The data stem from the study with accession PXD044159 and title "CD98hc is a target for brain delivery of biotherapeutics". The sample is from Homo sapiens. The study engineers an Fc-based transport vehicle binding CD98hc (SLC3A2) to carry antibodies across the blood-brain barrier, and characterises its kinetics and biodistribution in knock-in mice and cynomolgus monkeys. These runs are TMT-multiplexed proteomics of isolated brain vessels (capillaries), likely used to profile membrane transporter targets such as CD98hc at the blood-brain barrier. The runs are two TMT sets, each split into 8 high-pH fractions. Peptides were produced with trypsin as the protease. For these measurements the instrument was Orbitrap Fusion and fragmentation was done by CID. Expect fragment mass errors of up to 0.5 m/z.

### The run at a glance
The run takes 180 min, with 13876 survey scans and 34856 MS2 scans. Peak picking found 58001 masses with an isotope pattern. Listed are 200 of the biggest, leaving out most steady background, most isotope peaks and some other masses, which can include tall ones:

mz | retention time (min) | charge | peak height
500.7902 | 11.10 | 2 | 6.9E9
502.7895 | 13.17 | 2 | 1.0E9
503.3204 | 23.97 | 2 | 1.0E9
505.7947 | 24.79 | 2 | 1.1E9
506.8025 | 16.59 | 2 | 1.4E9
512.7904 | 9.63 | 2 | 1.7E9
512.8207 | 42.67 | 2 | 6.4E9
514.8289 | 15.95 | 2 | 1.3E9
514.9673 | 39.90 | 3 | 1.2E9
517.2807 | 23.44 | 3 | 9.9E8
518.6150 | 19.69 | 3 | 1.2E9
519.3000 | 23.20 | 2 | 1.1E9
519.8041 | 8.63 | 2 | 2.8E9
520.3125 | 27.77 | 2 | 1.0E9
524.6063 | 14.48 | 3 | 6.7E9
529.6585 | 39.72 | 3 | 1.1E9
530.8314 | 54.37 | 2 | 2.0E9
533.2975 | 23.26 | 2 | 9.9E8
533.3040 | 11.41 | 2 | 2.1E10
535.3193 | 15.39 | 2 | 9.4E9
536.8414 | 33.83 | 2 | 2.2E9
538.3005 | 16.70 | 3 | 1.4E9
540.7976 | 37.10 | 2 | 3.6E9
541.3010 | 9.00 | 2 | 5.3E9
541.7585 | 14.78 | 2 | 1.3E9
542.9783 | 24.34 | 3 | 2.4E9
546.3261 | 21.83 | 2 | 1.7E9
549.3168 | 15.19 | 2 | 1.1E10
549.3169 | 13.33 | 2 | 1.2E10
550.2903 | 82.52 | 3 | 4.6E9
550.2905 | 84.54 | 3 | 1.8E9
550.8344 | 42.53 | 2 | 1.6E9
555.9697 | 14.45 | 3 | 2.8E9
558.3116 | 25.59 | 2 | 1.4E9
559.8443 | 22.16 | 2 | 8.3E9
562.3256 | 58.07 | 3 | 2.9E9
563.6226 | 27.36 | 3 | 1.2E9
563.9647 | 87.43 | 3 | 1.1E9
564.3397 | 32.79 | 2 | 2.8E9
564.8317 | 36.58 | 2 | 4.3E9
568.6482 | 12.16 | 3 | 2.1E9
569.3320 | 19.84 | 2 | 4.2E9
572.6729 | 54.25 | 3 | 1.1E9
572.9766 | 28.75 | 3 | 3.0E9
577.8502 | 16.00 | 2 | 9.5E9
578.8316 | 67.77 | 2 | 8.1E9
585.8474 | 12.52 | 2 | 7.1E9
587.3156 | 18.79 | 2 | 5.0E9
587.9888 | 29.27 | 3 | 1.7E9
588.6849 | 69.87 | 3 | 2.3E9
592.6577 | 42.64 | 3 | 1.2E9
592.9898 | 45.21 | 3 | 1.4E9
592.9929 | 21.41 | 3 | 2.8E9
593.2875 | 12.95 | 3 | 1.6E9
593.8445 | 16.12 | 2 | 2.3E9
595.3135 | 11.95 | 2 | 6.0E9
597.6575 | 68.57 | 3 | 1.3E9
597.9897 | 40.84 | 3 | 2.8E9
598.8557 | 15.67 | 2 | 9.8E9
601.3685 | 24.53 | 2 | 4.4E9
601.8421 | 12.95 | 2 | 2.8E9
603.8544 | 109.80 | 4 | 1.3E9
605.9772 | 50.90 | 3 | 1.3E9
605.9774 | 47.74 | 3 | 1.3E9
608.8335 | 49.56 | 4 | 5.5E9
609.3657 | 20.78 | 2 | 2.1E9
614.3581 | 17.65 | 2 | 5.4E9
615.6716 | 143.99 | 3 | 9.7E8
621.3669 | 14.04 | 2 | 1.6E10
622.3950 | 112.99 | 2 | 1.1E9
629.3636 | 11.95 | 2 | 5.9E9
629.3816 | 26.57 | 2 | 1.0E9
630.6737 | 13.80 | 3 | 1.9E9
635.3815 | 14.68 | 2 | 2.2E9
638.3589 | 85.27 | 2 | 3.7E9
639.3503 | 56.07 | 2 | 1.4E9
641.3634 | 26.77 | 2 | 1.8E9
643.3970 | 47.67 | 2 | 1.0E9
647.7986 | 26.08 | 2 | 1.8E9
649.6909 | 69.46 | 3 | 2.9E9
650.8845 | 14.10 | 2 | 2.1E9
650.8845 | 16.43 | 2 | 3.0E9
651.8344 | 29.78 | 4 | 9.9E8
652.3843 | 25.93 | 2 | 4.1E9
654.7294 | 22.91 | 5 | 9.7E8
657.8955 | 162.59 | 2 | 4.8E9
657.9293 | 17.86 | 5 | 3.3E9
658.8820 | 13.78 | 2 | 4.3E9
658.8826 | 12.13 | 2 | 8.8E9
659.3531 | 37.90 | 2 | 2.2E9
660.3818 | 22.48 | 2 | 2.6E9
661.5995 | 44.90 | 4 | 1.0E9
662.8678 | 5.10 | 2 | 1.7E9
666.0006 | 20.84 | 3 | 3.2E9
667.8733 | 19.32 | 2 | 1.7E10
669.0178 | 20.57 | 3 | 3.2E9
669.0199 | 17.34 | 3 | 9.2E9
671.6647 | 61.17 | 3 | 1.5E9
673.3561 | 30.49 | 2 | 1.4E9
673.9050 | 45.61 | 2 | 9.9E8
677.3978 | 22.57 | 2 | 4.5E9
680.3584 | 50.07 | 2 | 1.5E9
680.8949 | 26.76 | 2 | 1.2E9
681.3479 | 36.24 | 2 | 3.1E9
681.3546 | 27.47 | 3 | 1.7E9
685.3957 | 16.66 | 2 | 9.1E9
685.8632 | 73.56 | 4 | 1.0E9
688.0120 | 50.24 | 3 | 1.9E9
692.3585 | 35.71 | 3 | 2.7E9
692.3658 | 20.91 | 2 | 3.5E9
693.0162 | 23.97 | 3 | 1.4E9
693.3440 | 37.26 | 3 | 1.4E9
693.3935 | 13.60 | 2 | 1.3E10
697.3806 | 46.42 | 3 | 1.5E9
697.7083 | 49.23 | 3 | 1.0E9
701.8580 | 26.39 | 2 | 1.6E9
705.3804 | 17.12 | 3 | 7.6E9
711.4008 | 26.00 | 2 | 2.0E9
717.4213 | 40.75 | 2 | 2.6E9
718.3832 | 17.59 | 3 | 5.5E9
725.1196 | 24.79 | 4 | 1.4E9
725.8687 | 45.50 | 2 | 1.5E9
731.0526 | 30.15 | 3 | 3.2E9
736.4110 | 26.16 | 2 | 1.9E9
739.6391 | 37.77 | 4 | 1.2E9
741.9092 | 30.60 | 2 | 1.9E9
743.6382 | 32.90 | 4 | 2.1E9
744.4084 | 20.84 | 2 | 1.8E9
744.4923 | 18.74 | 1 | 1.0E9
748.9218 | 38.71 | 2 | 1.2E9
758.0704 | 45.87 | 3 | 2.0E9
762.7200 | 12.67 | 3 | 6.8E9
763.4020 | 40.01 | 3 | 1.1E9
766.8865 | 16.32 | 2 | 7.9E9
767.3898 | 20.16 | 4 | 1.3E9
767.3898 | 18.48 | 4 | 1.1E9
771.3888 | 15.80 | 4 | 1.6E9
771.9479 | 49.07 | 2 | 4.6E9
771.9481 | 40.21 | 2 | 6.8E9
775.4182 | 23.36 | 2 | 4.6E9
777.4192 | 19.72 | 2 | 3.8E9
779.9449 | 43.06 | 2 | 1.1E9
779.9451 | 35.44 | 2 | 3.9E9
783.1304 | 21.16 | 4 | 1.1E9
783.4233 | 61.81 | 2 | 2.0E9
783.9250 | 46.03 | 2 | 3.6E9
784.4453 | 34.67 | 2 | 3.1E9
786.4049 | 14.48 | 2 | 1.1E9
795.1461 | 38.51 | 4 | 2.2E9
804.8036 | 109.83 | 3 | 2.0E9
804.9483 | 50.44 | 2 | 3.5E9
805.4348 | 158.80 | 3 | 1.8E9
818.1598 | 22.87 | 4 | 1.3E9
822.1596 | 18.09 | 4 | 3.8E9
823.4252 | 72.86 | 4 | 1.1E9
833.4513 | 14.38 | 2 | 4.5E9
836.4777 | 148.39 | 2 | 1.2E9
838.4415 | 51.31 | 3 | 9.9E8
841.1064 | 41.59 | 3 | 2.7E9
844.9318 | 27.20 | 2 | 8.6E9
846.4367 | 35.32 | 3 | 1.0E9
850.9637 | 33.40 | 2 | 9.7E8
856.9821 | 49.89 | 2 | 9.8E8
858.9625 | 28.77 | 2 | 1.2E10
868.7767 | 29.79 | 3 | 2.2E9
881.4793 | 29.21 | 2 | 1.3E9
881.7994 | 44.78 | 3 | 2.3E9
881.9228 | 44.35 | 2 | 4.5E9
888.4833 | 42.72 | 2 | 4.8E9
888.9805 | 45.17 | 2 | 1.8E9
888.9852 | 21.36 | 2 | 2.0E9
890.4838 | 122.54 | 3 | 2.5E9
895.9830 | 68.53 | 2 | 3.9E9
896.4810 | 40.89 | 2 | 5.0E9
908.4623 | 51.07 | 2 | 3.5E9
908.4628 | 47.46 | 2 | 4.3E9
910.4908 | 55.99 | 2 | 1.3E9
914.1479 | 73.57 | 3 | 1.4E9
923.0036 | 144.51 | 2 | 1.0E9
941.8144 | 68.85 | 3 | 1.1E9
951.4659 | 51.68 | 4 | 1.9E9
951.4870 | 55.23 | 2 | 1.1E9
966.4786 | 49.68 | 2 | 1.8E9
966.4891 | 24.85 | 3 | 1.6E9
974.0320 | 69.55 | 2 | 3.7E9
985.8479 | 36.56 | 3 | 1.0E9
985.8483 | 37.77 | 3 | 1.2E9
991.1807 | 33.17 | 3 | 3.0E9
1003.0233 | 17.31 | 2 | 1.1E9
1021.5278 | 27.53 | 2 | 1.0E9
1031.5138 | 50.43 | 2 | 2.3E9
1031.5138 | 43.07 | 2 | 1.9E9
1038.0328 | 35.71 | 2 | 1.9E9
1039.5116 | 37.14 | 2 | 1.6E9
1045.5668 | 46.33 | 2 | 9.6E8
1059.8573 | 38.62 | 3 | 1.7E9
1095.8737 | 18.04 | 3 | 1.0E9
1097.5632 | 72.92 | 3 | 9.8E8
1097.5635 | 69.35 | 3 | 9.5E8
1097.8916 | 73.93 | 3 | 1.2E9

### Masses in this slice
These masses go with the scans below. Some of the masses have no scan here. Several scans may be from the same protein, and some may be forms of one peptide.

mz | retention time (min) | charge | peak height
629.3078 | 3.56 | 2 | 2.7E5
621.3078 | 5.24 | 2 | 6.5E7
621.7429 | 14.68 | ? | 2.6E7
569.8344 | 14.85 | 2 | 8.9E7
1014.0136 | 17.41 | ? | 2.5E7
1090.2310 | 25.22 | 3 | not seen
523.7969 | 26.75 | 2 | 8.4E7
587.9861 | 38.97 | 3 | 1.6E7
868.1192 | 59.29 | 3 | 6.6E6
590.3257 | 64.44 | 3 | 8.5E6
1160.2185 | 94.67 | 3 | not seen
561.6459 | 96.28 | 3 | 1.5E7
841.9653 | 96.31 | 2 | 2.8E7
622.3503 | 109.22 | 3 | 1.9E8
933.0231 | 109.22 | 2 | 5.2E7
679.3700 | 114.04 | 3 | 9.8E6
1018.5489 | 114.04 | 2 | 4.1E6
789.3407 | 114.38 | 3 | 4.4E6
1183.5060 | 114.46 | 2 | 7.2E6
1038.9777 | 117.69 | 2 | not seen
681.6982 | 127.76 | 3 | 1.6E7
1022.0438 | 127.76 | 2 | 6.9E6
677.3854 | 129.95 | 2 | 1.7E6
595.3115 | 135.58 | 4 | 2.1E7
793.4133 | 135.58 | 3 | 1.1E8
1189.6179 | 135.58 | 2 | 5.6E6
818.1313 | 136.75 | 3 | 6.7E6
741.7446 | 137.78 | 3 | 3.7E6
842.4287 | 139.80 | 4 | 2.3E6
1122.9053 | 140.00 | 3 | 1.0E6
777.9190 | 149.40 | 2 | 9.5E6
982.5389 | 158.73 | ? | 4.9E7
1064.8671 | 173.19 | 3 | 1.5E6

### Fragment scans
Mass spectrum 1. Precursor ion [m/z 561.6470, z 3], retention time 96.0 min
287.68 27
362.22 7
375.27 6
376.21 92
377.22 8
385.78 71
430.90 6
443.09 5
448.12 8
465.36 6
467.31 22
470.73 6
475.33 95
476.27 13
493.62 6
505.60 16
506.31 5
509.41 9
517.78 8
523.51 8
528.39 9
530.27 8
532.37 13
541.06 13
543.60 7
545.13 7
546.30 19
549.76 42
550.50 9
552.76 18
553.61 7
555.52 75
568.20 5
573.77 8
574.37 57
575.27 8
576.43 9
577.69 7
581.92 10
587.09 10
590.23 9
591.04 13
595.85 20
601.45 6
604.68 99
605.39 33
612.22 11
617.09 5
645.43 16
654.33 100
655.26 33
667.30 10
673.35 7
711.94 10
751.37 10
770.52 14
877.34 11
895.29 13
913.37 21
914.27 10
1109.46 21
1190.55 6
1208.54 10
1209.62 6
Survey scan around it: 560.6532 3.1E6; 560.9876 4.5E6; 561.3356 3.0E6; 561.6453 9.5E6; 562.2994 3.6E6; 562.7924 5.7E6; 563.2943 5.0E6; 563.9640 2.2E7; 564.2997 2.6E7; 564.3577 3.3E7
Putative peptide: EMLSSTTYPVVVK(+229.16) (very strong, 99%)
Source protein: Synapsin-1 (SYN1, P17600)
Fragment assignments: y3^2+ 287.68, y1 376.21, y1 M+1 377.22, y5^2+ 385.78, b4-18 443.09, b8-18^2+ 448.12, y6^2+ 467.31, y2 475.33, y2 M+1 476.27, b9^2+ 505.60, y7^2+ 517.78, b5-18 530.27, b10-18^2+ 546.30, y8^2+ 568.20, y3 574.37, y3 M+1 575.27, b11-18^2+ 595.85, b11^2+ 604.68, y9^2+ 612.22, b12-18^2+ 645.43, b12^2+ 654.33, y4 673.35, y11^2+ 711.94, y5 770.52, b8 913.37, b8 M+1 914.27, b10 1109.46, b11-18 1190.55, b11 1208.54, b11 M+1 1209.62

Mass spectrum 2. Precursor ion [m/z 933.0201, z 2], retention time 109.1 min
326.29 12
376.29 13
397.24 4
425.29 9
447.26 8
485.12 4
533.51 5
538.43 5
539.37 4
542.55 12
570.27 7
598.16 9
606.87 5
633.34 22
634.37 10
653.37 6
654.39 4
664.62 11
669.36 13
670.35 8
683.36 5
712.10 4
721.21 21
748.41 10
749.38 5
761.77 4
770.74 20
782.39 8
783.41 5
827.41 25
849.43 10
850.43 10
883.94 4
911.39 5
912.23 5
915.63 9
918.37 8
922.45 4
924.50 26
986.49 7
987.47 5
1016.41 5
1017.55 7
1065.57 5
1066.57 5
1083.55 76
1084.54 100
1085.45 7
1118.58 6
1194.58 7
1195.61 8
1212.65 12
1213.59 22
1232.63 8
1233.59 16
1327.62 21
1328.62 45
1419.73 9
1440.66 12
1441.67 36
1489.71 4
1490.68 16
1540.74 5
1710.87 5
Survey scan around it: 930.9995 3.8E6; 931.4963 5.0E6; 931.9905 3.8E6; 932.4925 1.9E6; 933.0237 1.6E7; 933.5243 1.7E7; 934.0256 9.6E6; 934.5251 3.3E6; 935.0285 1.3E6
Putative peptide: VLLVIDEPHTDWAK(+229.16) (very strong, 99%)
Source protein: Synapsin-1 (SYN1, P17600)
Fragment assignments: b3 326.29, y1 376.29, a4 397.24, b4 425.29, y2 447.26, b5 538.43, y7^2+ 542.55, y8^2+ 606.87, y3 633.34, y3 M+1 634.37, b6 653.37, y9^2+ 664.62, y4 748.41, y4 M+1 749.38, b7 782.39, b7 M+1 783.41, y12^2+ 827.41, y5 849.43, y6 986.49, y6 M+1 987.47, b9 1016.41, y7-18 1065.57, y7-17 1066.57, y7 1083.55, y8-18 1194.58, y8-17 1195.61, y8 1212.65, b11 1232.63, y9 1327.62, y10 1440.66, b13 1489.71

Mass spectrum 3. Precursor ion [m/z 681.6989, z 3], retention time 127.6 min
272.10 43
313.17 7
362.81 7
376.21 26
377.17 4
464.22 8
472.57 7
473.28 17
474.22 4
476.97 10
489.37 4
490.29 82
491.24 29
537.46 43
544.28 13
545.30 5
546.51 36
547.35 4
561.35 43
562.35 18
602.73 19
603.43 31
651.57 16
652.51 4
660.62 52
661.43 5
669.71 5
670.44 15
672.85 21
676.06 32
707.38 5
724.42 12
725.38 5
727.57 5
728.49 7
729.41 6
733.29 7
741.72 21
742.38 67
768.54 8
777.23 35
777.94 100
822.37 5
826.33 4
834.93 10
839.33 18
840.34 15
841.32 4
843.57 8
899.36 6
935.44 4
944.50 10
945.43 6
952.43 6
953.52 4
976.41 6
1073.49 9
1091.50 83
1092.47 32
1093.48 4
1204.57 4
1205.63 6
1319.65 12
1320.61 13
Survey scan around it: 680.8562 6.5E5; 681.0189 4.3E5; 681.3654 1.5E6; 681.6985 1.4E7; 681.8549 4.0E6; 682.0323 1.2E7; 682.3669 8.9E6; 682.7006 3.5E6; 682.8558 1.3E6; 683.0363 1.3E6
Putative peptide: (+229.16)-EQLENTFLDYANK(+229.16) (very strong, 99%)
Source protein: Calcium homeostasis modulator protein 5 (CALHM5, Q8N5C1)
Fragment assignments: y4^2+ 362.81, y1 376.21, y1 M+1 377.17, y6^2+ 476.97, y2 490.29, y2 M+1 491.24, b7-18^2+ 537.46, y3-17 544.28, y3-17 M+1 545.30, b7^2+ 546.51, y3 561.35, y3 M+1 562.35, b8^2+ 602.73, b9-18^2+ 651.57, b9^2+ 660.62, y4-17 707.38, y4 724.42, y4 M+1 725.38, b10^2+ 741.72, b11-18^2+ 768.54, b11^2+ 777.23, y5-17 822.37, b5-17 826.33, y5 839.33, y6-17 935.44, b6 944.50, b6 M+1 945.43, y6 952.43, y6 M+1 953.52, b7-18 1073.49, b7 1091.50, b7 M+1 1092.47, b8 1204.57, b9 1319.65

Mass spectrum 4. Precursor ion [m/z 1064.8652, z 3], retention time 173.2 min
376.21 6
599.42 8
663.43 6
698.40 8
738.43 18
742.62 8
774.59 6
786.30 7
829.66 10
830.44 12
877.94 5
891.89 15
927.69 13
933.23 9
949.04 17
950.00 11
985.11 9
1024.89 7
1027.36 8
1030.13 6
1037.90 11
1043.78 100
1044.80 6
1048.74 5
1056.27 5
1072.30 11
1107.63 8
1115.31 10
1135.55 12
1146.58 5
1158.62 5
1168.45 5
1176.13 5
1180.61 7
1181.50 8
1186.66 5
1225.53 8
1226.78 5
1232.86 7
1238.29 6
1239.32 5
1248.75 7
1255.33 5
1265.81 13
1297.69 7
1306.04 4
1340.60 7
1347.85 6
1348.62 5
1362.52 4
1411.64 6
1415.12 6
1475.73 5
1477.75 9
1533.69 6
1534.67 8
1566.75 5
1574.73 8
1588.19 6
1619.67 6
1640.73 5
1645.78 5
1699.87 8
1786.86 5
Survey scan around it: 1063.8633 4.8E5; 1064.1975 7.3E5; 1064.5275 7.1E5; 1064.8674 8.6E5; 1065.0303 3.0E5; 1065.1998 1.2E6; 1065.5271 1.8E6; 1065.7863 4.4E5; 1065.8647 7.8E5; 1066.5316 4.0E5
Putative peptide: (+229.16)-VEQAEFSDLNLVAHANGGFSVDM(+15.99)EVLR (very strong, 99%)
Source protein: Synapsin-1 (SYN1, P17600)
Fragment assignments: y5 663.43, b11^2+ 738.43, y14^2+ 774.59, b5 786.30, b14^2+ 891.89, b15^2+ 927.69, b6 933.23, a8 1107.63, b19^2+ 1115.31, b8 1135.55, b20^2+ 1158.62, y10 1168.45, y11 1225.53, b9 1248.75, b22^2+ 1265.81, b10 1362.52, b11 1475.73, b12 1574.73, b13 1645.78

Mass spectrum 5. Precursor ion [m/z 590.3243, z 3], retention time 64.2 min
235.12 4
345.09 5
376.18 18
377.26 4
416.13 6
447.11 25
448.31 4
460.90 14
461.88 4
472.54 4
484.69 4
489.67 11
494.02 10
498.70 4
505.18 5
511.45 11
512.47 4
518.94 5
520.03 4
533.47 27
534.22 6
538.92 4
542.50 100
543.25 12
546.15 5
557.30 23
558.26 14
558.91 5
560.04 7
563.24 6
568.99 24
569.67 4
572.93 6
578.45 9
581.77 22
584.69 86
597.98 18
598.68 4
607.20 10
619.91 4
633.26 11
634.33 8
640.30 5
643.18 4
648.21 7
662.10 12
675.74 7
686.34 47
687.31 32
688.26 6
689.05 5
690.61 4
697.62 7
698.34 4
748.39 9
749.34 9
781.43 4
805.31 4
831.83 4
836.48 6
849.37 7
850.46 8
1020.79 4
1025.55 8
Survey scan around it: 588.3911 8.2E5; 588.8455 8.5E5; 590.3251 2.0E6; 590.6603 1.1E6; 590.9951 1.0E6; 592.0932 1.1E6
Relative to scan 2, this peptide measures about 96.07 Da lighter. Shared peaks include scan 2's y1, y2, y3, y4, y5, y7^2+ and y8^2+. Moved by the same mass: scan 2's b6 to 557.30 (b3 here), b7 to 686.34 (b4 here).
Putative peptide: (+229.16)-VIDEPHTDWAK(+229.16) (very strong, 99%)
Source protein: Synapsin-1 (SYN1, P17600)
Fragment assignments: y1 376.18, y1 M+1 377.26, y2 447.11, b6^2+ 460.90, y6^2+ 494.02, b7^2+ 511.45, y7-18^2+ 533.47, y7^2+ 542.50, b3 557.30, b8^2+ 568.99, y8-18^2+ 597.98, y8^2+ 607.20, y3 633.26, b9^2+ 662.10, b4 686.34, y4 748.39, y5 849.37

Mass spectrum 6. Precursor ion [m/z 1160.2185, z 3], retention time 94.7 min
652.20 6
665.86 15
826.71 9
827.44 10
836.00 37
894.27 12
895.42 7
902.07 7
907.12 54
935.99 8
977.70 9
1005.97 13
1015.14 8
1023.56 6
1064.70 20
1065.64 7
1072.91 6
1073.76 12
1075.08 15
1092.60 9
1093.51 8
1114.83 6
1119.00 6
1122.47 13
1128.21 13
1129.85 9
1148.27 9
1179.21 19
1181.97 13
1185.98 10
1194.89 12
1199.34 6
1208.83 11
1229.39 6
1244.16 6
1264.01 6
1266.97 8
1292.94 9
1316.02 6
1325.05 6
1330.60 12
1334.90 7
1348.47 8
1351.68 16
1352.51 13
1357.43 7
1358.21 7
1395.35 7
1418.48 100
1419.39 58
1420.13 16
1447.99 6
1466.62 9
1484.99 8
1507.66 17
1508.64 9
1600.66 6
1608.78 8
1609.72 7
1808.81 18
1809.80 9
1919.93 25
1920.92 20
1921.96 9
Putative peptide: (+229.16)-SASAC(+57.02)STPTHTPQDSLTGVGGDVQEAFAQSSR (strong, 90%)
Source protein: Dystrobrevin alpha (DTNA, Q9Y4J8)
Fragment assignments: b11^2+ 665.86, b14^2+ 836.00, b7 894.27, b16^2+ 935.99, b18-18^2+ 1005.97, b18^2+ 1015.14, y9 1023.56, b19^2+ 1064.70, y21^2+ 1075.08, b9 1092.60, b9 M+1 1093.51, y10 1122.47, b22^2+ 1179.21, b10 1229.39, y25^2+ or b24^2+ 1292.94, b11 1330.60, y13 1351.68, y13 M+1 1352.51, b27^2+ 1466.62, y15 1507.66, y15 M+1 1508.64, y16 1608.78, y16 M+1 1609.72, y18 1808.81, y18 M+1 1809.80

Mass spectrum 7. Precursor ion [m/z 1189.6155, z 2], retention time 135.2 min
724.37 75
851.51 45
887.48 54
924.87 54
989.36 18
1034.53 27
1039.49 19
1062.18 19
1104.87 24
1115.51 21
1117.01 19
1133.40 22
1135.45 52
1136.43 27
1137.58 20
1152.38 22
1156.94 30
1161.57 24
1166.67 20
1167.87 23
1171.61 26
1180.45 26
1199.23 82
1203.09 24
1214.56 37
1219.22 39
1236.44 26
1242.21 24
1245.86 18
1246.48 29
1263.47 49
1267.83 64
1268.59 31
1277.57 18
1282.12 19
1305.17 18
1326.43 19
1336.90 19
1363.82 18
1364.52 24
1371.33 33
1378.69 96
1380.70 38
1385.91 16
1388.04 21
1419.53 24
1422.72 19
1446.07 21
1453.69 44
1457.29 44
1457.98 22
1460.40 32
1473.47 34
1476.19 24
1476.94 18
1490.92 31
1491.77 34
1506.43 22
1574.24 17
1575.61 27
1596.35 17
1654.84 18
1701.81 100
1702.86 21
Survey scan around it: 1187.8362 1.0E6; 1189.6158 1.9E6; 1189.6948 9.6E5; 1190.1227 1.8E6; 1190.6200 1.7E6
Putative peptide: LGTEEFPLIDQTFYPNHK(+229.16) (very strong, 99%)
Source protein: Synapsin-1 (SYN1, P17600)
Fragment assignments: y4 724.37, y12^2+ 851.51, y5 or b8 887.48, y13^2+ 924.87, y6 1034.53, b10 1115.51, y9 1378.69, y10 1491.77, b14 1654.84, y12 1701.81, y12 M+1 1702.86

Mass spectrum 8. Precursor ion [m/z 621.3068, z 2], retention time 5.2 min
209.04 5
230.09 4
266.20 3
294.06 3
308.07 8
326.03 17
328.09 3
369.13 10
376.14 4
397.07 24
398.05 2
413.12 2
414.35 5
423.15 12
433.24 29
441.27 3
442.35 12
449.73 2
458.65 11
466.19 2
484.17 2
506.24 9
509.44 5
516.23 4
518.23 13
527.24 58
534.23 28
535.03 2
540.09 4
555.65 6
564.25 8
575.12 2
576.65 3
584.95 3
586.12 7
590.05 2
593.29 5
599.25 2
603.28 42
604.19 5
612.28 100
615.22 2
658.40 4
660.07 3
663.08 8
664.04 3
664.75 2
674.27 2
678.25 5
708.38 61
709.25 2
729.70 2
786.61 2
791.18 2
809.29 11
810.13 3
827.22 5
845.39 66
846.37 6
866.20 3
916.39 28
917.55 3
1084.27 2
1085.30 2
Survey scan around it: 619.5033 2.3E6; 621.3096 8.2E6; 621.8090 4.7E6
Putative peptide: MGHAHSGMGK(+229.16) (very strong, 99%)
Source protein: Synapsin-1 (SYN1, P17600)
Fragment assignments: b3-18 308.07, b3 326.03, a4 369.13, y1 376.14, b4 397.07, b4 M+1 398.05, y6^2+ 423.15, y2 433.24, y7^2+ 458.65, a5 506.24, b5-18 516.23, y8-18^2+ 518.23, y8^2+ 527.24, b5 534.23, b5 M+1 535.03, y3 564.25, y4-18 603.28, y4-18 M+1 604.19, precursor-18^2+ 612.28, b7 678.25, y5 708.38, y5 M+1 709.25, b8-18 791.18, b8 809.29, b8 M+1 810.13, y6 845.39, y6 M+1 846.37, b9 866.20, y7 916.39, y7 M+1 917.55

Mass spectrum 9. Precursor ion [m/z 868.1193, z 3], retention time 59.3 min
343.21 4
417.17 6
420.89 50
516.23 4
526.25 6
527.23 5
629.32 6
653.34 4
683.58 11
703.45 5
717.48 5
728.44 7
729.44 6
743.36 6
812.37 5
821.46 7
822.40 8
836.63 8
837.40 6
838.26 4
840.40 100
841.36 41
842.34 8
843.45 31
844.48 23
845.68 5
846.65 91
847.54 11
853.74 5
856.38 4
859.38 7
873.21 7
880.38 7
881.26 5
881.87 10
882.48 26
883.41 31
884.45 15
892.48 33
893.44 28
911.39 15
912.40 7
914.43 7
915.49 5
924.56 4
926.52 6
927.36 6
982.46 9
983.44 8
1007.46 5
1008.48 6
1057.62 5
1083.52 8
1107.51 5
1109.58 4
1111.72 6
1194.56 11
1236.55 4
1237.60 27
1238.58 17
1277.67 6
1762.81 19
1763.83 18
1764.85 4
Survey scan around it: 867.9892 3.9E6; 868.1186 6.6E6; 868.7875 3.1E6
Putative peptide: (+229.16)-LPSPTSAPQ(+0.98)QPASQAAPPTQGQGR (moderate, 70%); or (+229.16)-LPSPTSAPQQ(+0.98)PASQAAPPTQGQGR (very weak, 15%)
The doubt is over which residue is modified.
Source protein: Synapsin-1 (SYN1, P17600)
Fragment assignments for the first candidate: b1 343.21, y4 417.17, y8^2+ 420.89, y6-17 629.32, y14^2+ 683.58, b12^2+ 703.45, y7 743.36, b6 812.37, y8-18 822.40, y8 840.40, y8 M+1 841.36, b15^2+ 846.65, b16^2+ 881.87, b7 883.41, b7 M+1 884.45, y9 911.39, y9 M+1 912.40, y10 982.46, b9 1109.58, b10 1237.60, b10 M+1 1238.58, b16 1762.81, b16 M+1 1763.83

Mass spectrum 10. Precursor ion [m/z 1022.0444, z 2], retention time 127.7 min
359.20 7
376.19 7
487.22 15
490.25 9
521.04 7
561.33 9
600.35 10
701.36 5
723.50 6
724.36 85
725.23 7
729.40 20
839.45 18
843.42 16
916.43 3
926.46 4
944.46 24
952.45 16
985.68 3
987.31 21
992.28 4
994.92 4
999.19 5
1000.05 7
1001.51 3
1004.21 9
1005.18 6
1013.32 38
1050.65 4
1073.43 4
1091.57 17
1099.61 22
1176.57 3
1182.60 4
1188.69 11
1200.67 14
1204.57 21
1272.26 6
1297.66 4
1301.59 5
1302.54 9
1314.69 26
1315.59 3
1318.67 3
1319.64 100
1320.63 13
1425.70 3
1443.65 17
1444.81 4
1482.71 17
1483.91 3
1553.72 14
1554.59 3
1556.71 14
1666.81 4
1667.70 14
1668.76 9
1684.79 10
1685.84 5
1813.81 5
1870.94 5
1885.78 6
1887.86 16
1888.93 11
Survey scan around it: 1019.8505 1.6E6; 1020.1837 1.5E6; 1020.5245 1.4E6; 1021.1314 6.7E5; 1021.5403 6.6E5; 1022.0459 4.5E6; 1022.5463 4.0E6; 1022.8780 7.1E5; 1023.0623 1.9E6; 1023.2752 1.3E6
Same neutral mass as scan 3, in a different charge state and at about the same time. Recurring here: scan 3's b8, b9, y1, y2, y3, y4, y5 and y6.
Putative peptide: (+229.16)-EQLENTFLDYANK(+229.16) (very strong, 99%)
Source protein: Calcium homeostasis modulator protein 5 (CALHM5, Q8N5C1)
Fragment assignments: y1 376.19, b2 487.22, y2 490.25, y3 561.33, b3 600.35, a4 701.36, y4 724.36, y4 M+1 725.23, b4 729.40, y5 839.45, b5 843.42, a6 916.43, b6-18 926.46, b6 944.46, y6 952.45, precursor-18^2+ 1013.32, b7-18 1073.43, b7 1091.57, y7 1099.61, a8 1176.57, y8-18 1182.60, y8 1200.67, b8 1204.57, y9-17 1297.66, b9-18 1301.59, b9-17 1302.54, y9 1314.69, y9 M+1 1315.59, b9 1319.64, b9 M+1 1320.63, y10-18 1425.70, y10 1443.65, y10 M+1 1444.81, b10 1482.71, b10 M+1 1483.91, b11 1553.72, b11 M+1 1554.59, y11 1556.71, y12-18 1666.81, b12 1667.70, b12 M+1 1668.76, y12 1684.79, y12 M+1 1685.84

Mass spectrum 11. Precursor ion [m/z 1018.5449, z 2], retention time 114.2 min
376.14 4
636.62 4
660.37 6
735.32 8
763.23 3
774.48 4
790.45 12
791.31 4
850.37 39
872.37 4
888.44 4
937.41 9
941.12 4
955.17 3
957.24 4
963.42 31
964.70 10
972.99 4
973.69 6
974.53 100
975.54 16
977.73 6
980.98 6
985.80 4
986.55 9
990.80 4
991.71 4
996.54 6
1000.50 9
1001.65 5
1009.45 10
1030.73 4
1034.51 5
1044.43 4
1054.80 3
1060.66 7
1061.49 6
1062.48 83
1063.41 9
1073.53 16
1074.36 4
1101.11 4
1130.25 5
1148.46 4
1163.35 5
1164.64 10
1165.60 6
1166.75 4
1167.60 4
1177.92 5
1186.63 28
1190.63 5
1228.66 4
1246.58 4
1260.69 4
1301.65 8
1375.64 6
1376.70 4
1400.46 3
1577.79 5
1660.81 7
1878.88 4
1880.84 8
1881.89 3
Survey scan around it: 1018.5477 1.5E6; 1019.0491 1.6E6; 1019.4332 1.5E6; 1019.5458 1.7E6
Putative peptide: (+229.16)-TQFEDLVPSPTSEK(+229.16) (strong, 90%)
Source protein: Dystrobrevin alpha (DTNA, Q9Y4J8)
Fragment assignments: y1 376.14, b4 735.32, y5 790.45, y5 M+1 791.31, b5 850.37, b6 963.42, y7 974.53, y7 M+1 975.54, precursor-18^2+ 1009.45, a7 1034.51, b7-18 1044.43, b7 1062.48, b7 M+1 1063.41, y8 1073.53, y8 M+1 1074.36, y9 1186.63, b9-18 1228.66, b9 1246.58, y10 1301.65, y12 1577.79, b13 1660.81

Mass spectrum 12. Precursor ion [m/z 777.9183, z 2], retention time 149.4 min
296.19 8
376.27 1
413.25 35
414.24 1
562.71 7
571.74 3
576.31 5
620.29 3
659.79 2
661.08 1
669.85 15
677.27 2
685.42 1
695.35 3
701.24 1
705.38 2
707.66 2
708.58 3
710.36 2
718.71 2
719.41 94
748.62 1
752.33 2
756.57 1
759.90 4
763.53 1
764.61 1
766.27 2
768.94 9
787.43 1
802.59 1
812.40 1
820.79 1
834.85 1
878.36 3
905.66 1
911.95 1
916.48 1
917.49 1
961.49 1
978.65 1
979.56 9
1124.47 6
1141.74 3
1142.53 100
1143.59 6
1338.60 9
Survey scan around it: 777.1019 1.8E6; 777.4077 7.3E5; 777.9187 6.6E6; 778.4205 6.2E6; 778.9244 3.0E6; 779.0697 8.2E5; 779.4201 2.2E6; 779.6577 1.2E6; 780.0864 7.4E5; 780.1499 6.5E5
Putative peptide: (+229.16)-EMLSSTTYPVVV (strong, 90%)
Source protein: Synapsin-1 (SYN1, P17600)
Fragment assignments: y4 413.25, y4 M+1 414.24, y5 576.31, precursor-18^2+ 768.94, b6 878.36, b7 979.56, b8-18 1124.47, b8 1142.53, b8 M+1 1143.59, b10 1338.60

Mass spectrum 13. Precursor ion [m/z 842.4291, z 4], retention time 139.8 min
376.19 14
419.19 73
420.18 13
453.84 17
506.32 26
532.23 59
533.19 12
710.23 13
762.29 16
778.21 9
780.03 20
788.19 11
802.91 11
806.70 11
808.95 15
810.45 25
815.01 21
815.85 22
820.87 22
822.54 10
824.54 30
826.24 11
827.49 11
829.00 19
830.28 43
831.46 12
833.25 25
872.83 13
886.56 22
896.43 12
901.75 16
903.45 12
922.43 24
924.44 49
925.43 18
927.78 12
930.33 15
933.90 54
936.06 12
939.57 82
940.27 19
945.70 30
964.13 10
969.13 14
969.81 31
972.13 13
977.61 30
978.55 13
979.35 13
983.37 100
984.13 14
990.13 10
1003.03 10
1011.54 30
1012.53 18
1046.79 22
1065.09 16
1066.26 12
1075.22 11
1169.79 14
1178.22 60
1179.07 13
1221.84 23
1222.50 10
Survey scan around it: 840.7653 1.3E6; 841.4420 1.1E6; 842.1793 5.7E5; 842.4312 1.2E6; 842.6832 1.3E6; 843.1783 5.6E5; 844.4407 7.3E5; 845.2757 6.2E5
Putative peptide: (+229.16)-PGPTQTLSPNGENNNDIIQDNNGTIIPFR at M+1 (weak, 55%); or (+229.16)-PGPTQTLSPN(+0.98)GENNNDIIQDNNGTIIPFR (very weak, 25%); or (+229.16)-PGPTQTLSPNGEN(+0.98)NNDIIQDNNGTIIPFR (very weak, 5%)
Deamidation and a 13C precursor both add about 1 Da.
Source protein: Microtubule-associated protein RP/EB family member 2 (MAPRE2, Q15555)
Fragment assignments for the first candidate: y3 419.19, y3 M+1 420.18, y4 532.23, y4 M+1 533.19, b5 710.23, y16^2+ 922.43, b7 924.44, b7 M+1 925.43, b16^2+ 933.90, y17^2+ 979.35, b17^2+ 990.13, b8 1011.54, b8 M+1 1012.53, b18^2+ 1046.79, y21^2+ 1178.22, y22^2+ 1221.84, b10 1222.50

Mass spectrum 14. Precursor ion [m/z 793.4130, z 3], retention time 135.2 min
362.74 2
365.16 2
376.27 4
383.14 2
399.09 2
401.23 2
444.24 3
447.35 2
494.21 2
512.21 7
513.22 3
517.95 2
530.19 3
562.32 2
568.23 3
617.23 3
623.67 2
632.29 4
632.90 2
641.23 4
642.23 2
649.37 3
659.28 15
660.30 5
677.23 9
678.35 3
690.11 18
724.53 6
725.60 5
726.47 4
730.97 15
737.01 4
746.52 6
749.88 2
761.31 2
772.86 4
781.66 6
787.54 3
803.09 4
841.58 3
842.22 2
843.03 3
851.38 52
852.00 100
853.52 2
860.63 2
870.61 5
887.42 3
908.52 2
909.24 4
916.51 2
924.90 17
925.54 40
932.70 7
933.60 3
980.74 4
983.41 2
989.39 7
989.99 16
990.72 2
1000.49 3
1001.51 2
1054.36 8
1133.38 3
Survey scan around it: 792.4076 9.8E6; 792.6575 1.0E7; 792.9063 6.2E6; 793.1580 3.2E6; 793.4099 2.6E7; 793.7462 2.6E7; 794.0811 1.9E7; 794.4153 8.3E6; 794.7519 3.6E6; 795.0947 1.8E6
Putative peptide: LGTEEFPLIDQTFYPNHK(+229.16) (very strong, 99%)
Source protein: Synapsin-1 (SYN1, P17600)
Fragment assignments: y1 376.27, b4-18 383.14, b5-18 512.21, b5 530.19, b6-18 659.28, b6-18 M+1 660.30, b6 677.23, b6 M+1 678.35, y9^2+ 690.11, y4 724.53, y16-18^3+ 730.97, y11^2+ 803.09, y12^2+ 851.38, y13^2+ or b16-18^2+ 924.90, y14^2+ 989.99, b9 1000.49, b9 M+1 1001.51, y15^2+ 1054.36

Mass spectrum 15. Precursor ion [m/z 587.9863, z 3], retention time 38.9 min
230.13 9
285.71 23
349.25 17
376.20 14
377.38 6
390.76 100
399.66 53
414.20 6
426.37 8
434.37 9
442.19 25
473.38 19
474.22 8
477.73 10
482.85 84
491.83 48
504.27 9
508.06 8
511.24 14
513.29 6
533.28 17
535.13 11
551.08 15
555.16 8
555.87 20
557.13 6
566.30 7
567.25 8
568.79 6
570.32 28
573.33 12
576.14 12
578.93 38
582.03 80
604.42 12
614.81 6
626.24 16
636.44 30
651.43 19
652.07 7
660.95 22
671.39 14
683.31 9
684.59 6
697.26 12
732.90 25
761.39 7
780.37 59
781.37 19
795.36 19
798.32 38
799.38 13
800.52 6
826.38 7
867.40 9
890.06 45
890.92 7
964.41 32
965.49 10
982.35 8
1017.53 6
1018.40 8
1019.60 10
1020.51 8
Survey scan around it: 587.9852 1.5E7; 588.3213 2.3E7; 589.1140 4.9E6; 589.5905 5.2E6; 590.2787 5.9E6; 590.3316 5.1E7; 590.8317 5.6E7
Putative peptide: (+229.16)-GSHGQ(+0.98)TPSPGALPLGR (strong, 95%)
Source protein: Synapsin-1 (SYN1, P17600)
Fragment assignments: b5^2+ 349.25, y8^2+ 390.76, b6^2+ 399.66, y9^2+ 434.37, y4 442.19, y10^2+ 482.85, b8^2+ 491.83, b3 511.24, y11^2+ 533.28, y5 555.16, b10^2+ 568.79, precursor-18^3+ 582.03, b11^2+ 604.42, y6 or y13^2+ 626.24, b12^2+ 660.95, y7 683.31, b5 697.26, y8 780.37, y8 M+1 781.37, b6 798.32, b6 M+1 799.38, y9 867.40, y10 964.41, y10 M+1 965.49, b8 982.35

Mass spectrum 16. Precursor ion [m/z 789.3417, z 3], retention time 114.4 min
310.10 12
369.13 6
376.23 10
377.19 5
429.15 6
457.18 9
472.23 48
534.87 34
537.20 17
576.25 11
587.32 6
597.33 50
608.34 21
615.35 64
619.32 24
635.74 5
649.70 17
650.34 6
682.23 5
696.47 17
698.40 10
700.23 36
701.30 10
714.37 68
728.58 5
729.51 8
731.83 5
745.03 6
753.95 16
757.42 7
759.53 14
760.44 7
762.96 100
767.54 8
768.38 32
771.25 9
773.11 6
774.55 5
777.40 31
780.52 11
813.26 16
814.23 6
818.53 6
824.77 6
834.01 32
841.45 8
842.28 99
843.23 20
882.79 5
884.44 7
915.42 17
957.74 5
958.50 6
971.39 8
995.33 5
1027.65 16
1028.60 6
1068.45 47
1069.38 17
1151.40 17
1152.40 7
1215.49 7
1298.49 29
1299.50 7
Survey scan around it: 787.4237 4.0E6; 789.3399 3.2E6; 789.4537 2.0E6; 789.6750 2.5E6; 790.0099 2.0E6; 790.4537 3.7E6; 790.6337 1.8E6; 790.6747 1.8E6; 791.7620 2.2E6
Putative peptide: (+229.16)-EC(+57.02)YC(+57.02)PPDFPSALYC(+57.02)DSR (very strong, 99%)
Source protein: Prolargin (PRELP, P51888)
Fragment assignments: y9^2+ 534.87, y4 537.20, b7^2+ 576.25, y10^2+ 608.34, b8^2+ 649.70, b9^2+ 698.40, y5 700.23, y5 M+1 701.30, y12^2+ 714.37, y13-18^2+ 753.95, y13^2+ 762.96, b11-18^2+ 768.38, b11^2+ 777.40, y6 813.26, y6 M+1 814.23, b12^2+ 834.01, b4 842.28, b4 M+1 843.23, y7 884.44, b13^2+ or y15-18^2+ 915.42, y8 971.39, y9 1068.45, y9 M+1 1069.38, b7 1151.40, b7 M+1 1152.40, y10 1215.49, b8 1298.49, b8 M+1 1299.50

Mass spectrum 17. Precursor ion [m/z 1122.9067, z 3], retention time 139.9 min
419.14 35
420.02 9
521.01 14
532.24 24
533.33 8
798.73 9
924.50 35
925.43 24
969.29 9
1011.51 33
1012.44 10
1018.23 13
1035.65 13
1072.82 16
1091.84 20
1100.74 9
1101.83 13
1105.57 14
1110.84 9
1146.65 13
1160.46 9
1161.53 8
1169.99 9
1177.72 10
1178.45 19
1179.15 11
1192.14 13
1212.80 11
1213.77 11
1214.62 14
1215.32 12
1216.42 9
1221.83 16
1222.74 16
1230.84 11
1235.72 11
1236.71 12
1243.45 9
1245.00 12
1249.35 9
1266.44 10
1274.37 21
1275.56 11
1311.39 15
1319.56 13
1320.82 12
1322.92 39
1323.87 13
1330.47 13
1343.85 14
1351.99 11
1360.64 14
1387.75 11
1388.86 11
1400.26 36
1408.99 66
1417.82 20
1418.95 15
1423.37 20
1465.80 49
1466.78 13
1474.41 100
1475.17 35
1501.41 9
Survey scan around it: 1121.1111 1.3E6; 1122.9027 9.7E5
Putative peptide: (+229.16)-PGPTQTLSPNGENNNDIIQDNNGTIIPFR at M+1 (moderate, 70%); or (+229.16)-PGPTQTLSPN(+0.98)GENNNDIIQDNNGTIIPFR (very weak, 5%)
Deamidation and a 13C precursor both add about 1 Da.
Source protein: Microtubule-associated protein RP/EB family member 2 (MAPRE2, Q15555), if the peptide is right
Fragment assignments for the first candidate: y3 419.14, y3 M+1 420.02, y4 532.24, y4 M+1 533.33, b7 924.50, b7 M+1 925.43, b8 1011.51, b8 M+1 1012.44, y19^2+ 1072.82, b19^2+ 1110.84, y10 1146.65, y21^2+ 1178.45, y22^2+ 1221.83, y12 1387.75, y12 M+1 1388.86, b25-18^2+ or b12 1408.99, b25^2+ 1417.82, b26^2+ 1474.41

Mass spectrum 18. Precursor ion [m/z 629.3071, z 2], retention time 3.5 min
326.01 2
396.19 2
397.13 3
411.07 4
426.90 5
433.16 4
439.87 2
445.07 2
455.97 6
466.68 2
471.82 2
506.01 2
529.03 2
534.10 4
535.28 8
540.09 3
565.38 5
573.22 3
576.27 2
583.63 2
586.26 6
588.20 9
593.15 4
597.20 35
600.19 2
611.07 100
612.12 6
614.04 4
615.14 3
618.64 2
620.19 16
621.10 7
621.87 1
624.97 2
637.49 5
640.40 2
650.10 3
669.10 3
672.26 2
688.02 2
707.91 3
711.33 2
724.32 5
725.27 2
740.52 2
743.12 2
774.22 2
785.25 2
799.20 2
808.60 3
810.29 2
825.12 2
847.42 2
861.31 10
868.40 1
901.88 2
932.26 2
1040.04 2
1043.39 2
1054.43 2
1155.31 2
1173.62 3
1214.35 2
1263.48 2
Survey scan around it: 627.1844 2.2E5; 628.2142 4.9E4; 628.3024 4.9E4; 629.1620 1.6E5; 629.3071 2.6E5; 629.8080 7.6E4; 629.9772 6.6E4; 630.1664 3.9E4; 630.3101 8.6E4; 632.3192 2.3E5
Relative to scan 8, this peptide measures about 16.00 Da heavier. The peaks in common include scan 8's b4, b5 and y2. Shifted by that mass, divided by the ion's charge: that scan's b8 to 825.12, y5 to 724.32, y6 to 861.31, y8^2+ to 535.28.
Putative peptide: MGHAHSGM(+15.99)GK(+229.16) (very strong, 99%)
Source protein: Synapsin-1 (SYN1, P17600)
Fragment assignments: b4 397.13, y2 433.16, b5 534.10, y8^2+ 535.28, a6 593.15, y5 724.32, y5 M+1 725.27, b8 825.12, y6 861.31

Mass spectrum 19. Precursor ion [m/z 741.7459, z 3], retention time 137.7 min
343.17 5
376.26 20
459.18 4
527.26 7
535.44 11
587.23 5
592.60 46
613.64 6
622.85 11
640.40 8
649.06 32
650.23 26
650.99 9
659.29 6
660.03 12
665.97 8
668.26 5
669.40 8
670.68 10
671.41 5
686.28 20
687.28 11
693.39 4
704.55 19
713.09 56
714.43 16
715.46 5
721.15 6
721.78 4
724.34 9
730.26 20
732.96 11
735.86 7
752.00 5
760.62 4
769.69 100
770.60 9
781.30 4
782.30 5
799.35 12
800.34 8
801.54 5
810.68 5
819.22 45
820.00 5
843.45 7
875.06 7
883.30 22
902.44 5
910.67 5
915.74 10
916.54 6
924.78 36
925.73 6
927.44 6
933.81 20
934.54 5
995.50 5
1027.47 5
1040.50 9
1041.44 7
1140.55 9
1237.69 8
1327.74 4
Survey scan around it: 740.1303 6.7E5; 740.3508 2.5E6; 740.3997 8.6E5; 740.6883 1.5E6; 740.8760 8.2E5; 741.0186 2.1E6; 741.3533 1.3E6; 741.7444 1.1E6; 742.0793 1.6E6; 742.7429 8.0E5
Putative peptide: DLETQVIQLNEQVHSLK(+229.16) (very strong, 99%)
Source protein: Microtubule-associated protein RP/EB family member 2 (MAPRE2, Q15555)
Fragment assignments: y1 376.26, b4 459.18, y7^2+ 535.44, b5 587.23, y8^2+ 592.60, y14^3+ 622.85, y9^2+ 649.06, y15^3+ 665.97, b6-18 668.26, b6-17 669.40, b6 686.28, b6 M+1 687.28, y10^2+ 713.09, precursor-18^3+ 735.86, y11^2+ 769.69, b7-18 781.30, b7-17 782.30, b7 799.35, b7 M+1 800.34, y12^2+ 819.22, y13^2+ 883.30, b16^2+ 924.78, b8 927.44, y14^2+ 933.81, b9 1040.50, b9 M+1 1041.44

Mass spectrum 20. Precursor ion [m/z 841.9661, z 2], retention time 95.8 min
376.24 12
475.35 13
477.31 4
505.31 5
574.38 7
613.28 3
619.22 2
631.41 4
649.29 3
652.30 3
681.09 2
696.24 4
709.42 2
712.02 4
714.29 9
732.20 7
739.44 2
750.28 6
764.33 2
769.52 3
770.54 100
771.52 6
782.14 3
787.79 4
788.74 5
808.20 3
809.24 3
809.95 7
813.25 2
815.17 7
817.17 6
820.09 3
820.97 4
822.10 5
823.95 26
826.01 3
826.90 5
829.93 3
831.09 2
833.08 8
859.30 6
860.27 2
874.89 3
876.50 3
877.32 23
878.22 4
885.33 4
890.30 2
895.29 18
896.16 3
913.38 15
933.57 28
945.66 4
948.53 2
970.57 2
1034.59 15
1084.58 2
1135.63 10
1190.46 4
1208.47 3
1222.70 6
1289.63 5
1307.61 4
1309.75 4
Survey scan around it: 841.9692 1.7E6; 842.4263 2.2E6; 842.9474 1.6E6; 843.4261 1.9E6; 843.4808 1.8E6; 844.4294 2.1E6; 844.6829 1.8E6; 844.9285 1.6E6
The same neutral mass as scan 1, at another charge and at about the same time. The peaks in common include that scan's b8, b11, y1, y2, y3 and y5.
Putative peptide: EMLSSTTYPVVVK(+229.16) (very strong, 99%)
Source protein: Synapsin-1 (SYN1, P17600)
Fragment assignments: y1 376.24, y2 475.35, y3 574.38, b6 649.29, b7-18 732.20, b7 750.28, y5 770.54, y5 M+1 771.52, precursor-18^2+ 833.08, a8 885.33, b8-18 895.29, b8-18 M+1 896.16, b8 913.38, y6 933.57, y7 1034.59, y8 1135.63, b11-18 1190.46, b11 1208.47, y9 1222.70, b12-18 1289.63, b12 1307.61, y10 1309.75

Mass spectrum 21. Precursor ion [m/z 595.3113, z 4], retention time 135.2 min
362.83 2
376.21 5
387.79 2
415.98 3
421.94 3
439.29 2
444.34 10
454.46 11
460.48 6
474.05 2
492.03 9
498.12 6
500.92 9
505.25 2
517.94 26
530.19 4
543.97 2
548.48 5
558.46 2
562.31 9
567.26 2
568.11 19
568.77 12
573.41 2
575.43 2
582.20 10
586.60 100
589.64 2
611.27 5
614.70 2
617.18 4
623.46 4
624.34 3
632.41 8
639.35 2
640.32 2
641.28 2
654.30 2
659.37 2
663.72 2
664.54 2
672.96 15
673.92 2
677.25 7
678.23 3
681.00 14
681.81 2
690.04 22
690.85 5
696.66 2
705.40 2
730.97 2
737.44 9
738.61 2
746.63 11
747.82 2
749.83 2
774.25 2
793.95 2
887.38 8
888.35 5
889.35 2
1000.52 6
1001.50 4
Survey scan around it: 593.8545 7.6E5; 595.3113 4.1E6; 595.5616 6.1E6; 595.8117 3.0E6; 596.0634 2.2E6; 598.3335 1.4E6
The same neutral mass as scan 14, in a different charge state and at about the same time. Recurring here: that scan's b5, b6, b9, y1 and y9^2+.
Putative peptide: LGTEEFPLIDQTFYPNHK(+229.16) (very strong, 99%)
Source protein: Synapsin-1 (SYN1, P17600)
Fragment assignments: y1 376.21, y5^2+ or b8^2+ 444.34, b9^2+ 500.92, y6^2+ 517.94, b5 530.19, y7^2+ 568.77, b12^2+ 672.96, b6 677.25, b6 M+1 678.23, y9-18^2+ 681.00, y9^2+ 690.04, b13-18^2+ or y10-18^2+ 737.44, y10^2+ or b13^2+ 746.63, b7 774.25, b8 or y5 887.38, b9 1000.52, b9 M+1 1001.50

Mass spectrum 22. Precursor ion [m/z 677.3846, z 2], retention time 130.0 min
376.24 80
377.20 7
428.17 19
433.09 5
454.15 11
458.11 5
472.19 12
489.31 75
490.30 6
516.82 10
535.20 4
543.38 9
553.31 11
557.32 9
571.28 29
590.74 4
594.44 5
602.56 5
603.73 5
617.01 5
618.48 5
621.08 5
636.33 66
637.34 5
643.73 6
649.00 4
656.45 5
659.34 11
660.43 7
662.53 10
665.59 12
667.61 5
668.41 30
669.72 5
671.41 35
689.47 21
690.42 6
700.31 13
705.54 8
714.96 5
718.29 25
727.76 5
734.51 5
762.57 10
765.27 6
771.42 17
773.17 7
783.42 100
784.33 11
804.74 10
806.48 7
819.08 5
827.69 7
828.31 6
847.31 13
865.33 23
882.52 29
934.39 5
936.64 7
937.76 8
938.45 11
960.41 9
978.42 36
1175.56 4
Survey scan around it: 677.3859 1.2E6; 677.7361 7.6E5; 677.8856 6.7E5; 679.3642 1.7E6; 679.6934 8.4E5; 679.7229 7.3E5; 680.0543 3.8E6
Putative peptide: LGDGEVFFLK(+229.16) (very strong, 99%)
Source protein: Rho GTPase-activating protein 10 (ARHGAP10, A1A4S6)
Fragment assignments: y1 376.24, y1 M+1 377.20, b5-18 454.15, b5 472.19, y2 489.31, y2 M+1 490.30, b6-18 553.31, b6 571.28, y3 636.33, y3 M+1 637.34, precursor-18^2+ 668.41, b7-18 700.31, b7 718.29, y4 783.42, y4 M+1 784.33, b8-18 847.31, b8 865.33, y5 882.52, b9-18 960.41, b9 978.42

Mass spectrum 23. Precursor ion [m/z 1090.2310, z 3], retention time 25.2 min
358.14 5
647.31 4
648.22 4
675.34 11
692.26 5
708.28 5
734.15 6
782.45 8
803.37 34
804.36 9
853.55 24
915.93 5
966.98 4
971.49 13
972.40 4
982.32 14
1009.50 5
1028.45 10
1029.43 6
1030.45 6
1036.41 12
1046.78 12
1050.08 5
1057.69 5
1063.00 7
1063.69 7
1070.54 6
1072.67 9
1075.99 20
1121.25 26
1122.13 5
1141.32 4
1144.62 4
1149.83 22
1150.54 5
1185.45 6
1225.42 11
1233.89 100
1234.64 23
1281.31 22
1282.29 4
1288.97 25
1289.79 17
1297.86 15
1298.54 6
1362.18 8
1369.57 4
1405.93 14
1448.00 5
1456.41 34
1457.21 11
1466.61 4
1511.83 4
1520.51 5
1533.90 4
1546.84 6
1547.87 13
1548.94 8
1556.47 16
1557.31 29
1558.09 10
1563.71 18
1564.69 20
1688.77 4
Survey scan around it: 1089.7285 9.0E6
Putative peptide: (+229.16)-QTSQ(+0.98)QPAGPPAQQRPPPQGGPPQPGPGPQR (weak, 50%); or (+229.16)-Q(+0.98)TSQQPAGPPAQQRPPPQGGPPQPGPGPQR (very weak, 35%); or (+229.16)-QTSQQ(+0.98)PAGPPAQQRPPPQGGPPQPGPGPQR (very weak, 10%)
The doubt is over which residue is modified.
Source protein: Synapsin-1 (SYN1, P17600)
Fragment assignments for the first candidate: b1 358.14, b4 675.34, y7 708.28, y15^2+ 734.15, y16^2+ 782.45, b5 803.37, b5 M+1 804.36, b14^2+ 853.55, b7 971.49, b7 M+1 972.40, b8 1028.45, b8 M+1 1029.43, y10 1030.45, b18^2+ 1063.00, y11-17 1070.54, y21^2+ 1072.67, y22^2+ 1121.25, y12 1144.62, y23^2+ 1149.83, y25^2+ 1233.89, b23^2+ 1281.31, y26^2+ 1297.86, y27^2+ 1362.18, y14 1369.57, y28^2+ 1405.93, y29^2+ 1456.41, y15 1466.61, y16-17 1546.84, b29^2+ 1547.87, y16 1563.71, y16 M+1 1564.69, b14-17 1688.77

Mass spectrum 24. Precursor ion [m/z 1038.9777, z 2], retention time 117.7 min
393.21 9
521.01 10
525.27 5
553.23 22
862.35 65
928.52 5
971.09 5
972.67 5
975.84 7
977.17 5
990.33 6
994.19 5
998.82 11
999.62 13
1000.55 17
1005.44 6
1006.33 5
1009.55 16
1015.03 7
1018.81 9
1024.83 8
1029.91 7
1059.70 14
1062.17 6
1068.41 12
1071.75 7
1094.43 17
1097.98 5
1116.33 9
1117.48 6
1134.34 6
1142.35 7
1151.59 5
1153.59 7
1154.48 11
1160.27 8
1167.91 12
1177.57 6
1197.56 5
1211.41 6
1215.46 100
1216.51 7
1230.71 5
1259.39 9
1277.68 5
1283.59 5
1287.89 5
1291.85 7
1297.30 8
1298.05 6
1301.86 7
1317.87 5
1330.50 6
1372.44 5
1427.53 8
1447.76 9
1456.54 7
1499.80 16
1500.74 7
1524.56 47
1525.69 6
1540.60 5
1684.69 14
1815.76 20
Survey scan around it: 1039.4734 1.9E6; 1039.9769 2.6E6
Compared with scan 16, the neutral mass is about 289.06 Da lighter. The peaks in common include scan 16's y9 and y10. Shifted by that mass: scan 16's b4 to 553.23 (b2 here), b7 to 862.35 (b5 here), b8 to 1009.55 (b6 here).
Putative peptide: (+229.16)-YC(+57.02)PPDFPSALYC(+57.02)DSR (very strong, 99%)
Source protein: Prolargin (PRELP, P51888)
Fragment assignments: b1 393.21, a2 525.27, b2 553.23, b5 862.35, b6 1009.55, precursor-18^2+ 1029.91, y9 1068.41, y10-18 1197.56, y10 1215.46, y10 M+1 1216.51, y11 1330.50, y12 1427.53, y13 1524.56, y13 M+1 1525.69, b11 1540.60, y14 1684.69, b13 1815.76

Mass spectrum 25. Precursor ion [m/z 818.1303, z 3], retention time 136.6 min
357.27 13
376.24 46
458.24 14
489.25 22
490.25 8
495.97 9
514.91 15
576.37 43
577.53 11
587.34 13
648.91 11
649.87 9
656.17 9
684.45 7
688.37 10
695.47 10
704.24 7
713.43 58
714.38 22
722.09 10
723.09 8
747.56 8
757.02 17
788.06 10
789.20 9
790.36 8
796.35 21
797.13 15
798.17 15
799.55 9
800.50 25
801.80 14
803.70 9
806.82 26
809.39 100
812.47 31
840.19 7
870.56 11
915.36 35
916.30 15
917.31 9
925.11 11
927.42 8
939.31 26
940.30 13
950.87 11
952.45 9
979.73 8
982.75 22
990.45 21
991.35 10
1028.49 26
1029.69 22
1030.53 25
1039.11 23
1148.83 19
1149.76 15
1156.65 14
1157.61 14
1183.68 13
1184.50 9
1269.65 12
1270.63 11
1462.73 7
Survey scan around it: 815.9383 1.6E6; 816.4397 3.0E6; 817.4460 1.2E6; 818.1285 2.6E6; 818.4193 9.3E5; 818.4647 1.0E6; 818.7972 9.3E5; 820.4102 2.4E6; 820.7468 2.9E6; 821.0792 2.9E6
Against scan 19, this peptide measures about 229.15 Da heavier. The peaks in common include that scan's y1 and y9^2+. Shifted by that mass: that scan's b4 to 688.37, b6 to 915.36, b7 to 1028.49, b8 to 1156.65, b9 to 1269.65.
Putative peptide: (+229.16)-DLETQVIQLNEQVHSLK(+229.16) (very strong, 99%)
Source protein: Microtubule-associated protein RP/EB family member 2 (MAPRE2, Q15555)
Fragment assignments: y4^2+ 357.27, y1 376.24, b2 458.24, y2 489.25, y2 M+1 490.25, y3 576.37, y3 M+1 577.53, b3 587.34, y9^2+ 648.91, b4 688.37, y4 713.43, y4 M+1 714.38, b11^2+ 757.02, y5 812.47, b13^2+ 870.56, b6 915.36, b6 M+1 916.30, b14^2+ 939.31, b15^2+ 982.75, b7 1028.49, b16^2+ 1039.11, b8 1156.65, y8 1183.68, y8 M+1 1184.50, b9 1269.65, b9 M+1 1270.63

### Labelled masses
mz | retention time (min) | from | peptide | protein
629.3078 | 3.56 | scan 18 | MGHAHSGM(+15.99)GK(+229.16) | SYN1
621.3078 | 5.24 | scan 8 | MGHAHSGMGK(+229.16) | SYN1
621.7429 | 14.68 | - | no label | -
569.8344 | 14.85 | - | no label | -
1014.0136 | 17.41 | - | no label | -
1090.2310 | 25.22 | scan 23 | (+229.16)-QTSQ(+0.98)QPAGPPAQQRPPPQGGPPQPGPGPQR (site uncertain) | SYN1
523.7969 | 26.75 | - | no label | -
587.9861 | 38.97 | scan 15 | (+229.16)-GSHGQ(+0.98)TPSPGALPLGR | SYN1
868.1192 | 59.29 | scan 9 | (+229.16)-LPSPTSAPQ(+0.98)QPASQAAPPTQGQGR (site uncertain) | SYN1
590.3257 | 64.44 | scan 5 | (+229.16)-VIDEPHTDWAK(+229.16) | SYN1
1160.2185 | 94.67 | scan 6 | (+229.16)-SASAC(+57.02)STPTHTPQDSLTGVGGDVQEAFAQSSR | DTNA
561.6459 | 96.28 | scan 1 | EMLSSTTYPVVVK(+229.16) | SYN1
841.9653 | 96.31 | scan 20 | EMLSSTTYPVVVK(+229.16) | SYN1
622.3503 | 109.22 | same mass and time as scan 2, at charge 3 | VLLVIDEPHTDWAK(+229.16) | SYN1
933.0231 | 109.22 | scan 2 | VLLVIDEPHTDWAK(+229.16) | SYN1
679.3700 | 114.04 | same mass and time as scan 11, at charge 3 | (+229.16)-TQFEDLVPSPTSEK(+229.16) | DTNA
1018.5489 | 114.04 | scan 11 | (+229.16)-TQFEDLVPSPTSEK(+229.16) | DTNA
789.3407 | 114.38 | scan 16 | (+229.16)-EC(+57.02)YC(+57.02)PPDFPSALYC(+57.02)DSR | PRELP
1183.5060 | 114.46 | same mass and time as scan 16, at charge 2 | (+229.16)-EC(+57.02)YC(+57.02)PPDFPSALYC(+57.02)DSR | PRELP
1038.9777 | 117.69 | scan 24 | (+229.16)-YC(+57.02)PPDFPSALYC(+57.02)DSR | PRELP
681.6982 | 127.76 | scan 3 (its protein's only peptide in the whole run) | (+229.16)-EQLENTFLDYANK(+229.16) | CALHM5 (rests on one peptide)
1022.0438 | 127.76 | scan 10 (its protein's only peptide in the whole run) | (+229.16)-EQLENTFLDYANK(+229.16) | CALHM5 (rests on one peptide)
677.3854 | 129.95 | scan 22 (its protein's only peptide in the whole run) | LGDGEVFFLK(+229.16) | ARHGAP10 (rests on one peptide)
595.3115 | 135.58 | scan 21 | LGTEEFPLIDQTFYPNHK(+229.16) | SYN1
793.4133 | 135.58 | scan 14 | LGTEEFPLIDQTFYPNHK(+229.16) | SYN1
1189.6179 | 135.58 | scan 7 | LGTEEFPLIDQTFYPNHK(+229.16) | SYN1
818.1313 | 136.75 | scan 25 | (+229.16)-DLETQVIQLNEQVHSLK(+229.16) | MAPRE2
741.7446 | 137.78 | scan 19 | DLETQVIQLNEQVHSLK(+229.16) | MAPRE2
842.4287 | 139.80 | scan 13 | (+229.16)-PGPTQTLSPNGENNNDIIQDNNGTIIPFR at M+1 (uncertain) | MAPRE2
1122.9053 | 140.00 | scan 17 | (+229.16)-PGPTQTLSPNGENNNDIIQDNNGTIIPFR at M+1 (uncertain) | MAPRE2, if the peptide is right
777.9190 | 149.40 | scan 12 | (+229.16)-EMLSSTTYPVVV | SYN1
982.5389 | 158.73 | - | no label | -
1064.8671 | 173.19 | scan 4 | (+229.16)-VEQAEFSDLNLVAHANGGFSVDM(+15.99)EVLR | SYN1

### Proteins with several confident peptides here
- Scans 1, 2, 4, 5, 7, 8, 9, 12, 14, 15, 18, 20, 21 and 23: 10 peptides of Synapsin-1 (SYN1, P17600). These scans cover residues 115-128, 143-169, 239-279, 431-476 and 508-531 of its 705 residues.
- Scans 6 and 11: 2 peptides of Dystrobrevin alpha (DTNA, Q9Y4J8). These scans cover residues 579-610 and 654-667 of its 743 residues.
- Scans 13, 19 and 25: 2 peptides of Microtubule-associated protein RP/EB family member 2 (MAPRE2, Q15555). These scans cover residues 2-30 and 239-255 of its 327 residues. Scan 17 may belong here too.
- Scans 16 and 24: 2 peptides of Prolargin (PRELP, P51888). These scans cover residues 76-92 of its 382 residues.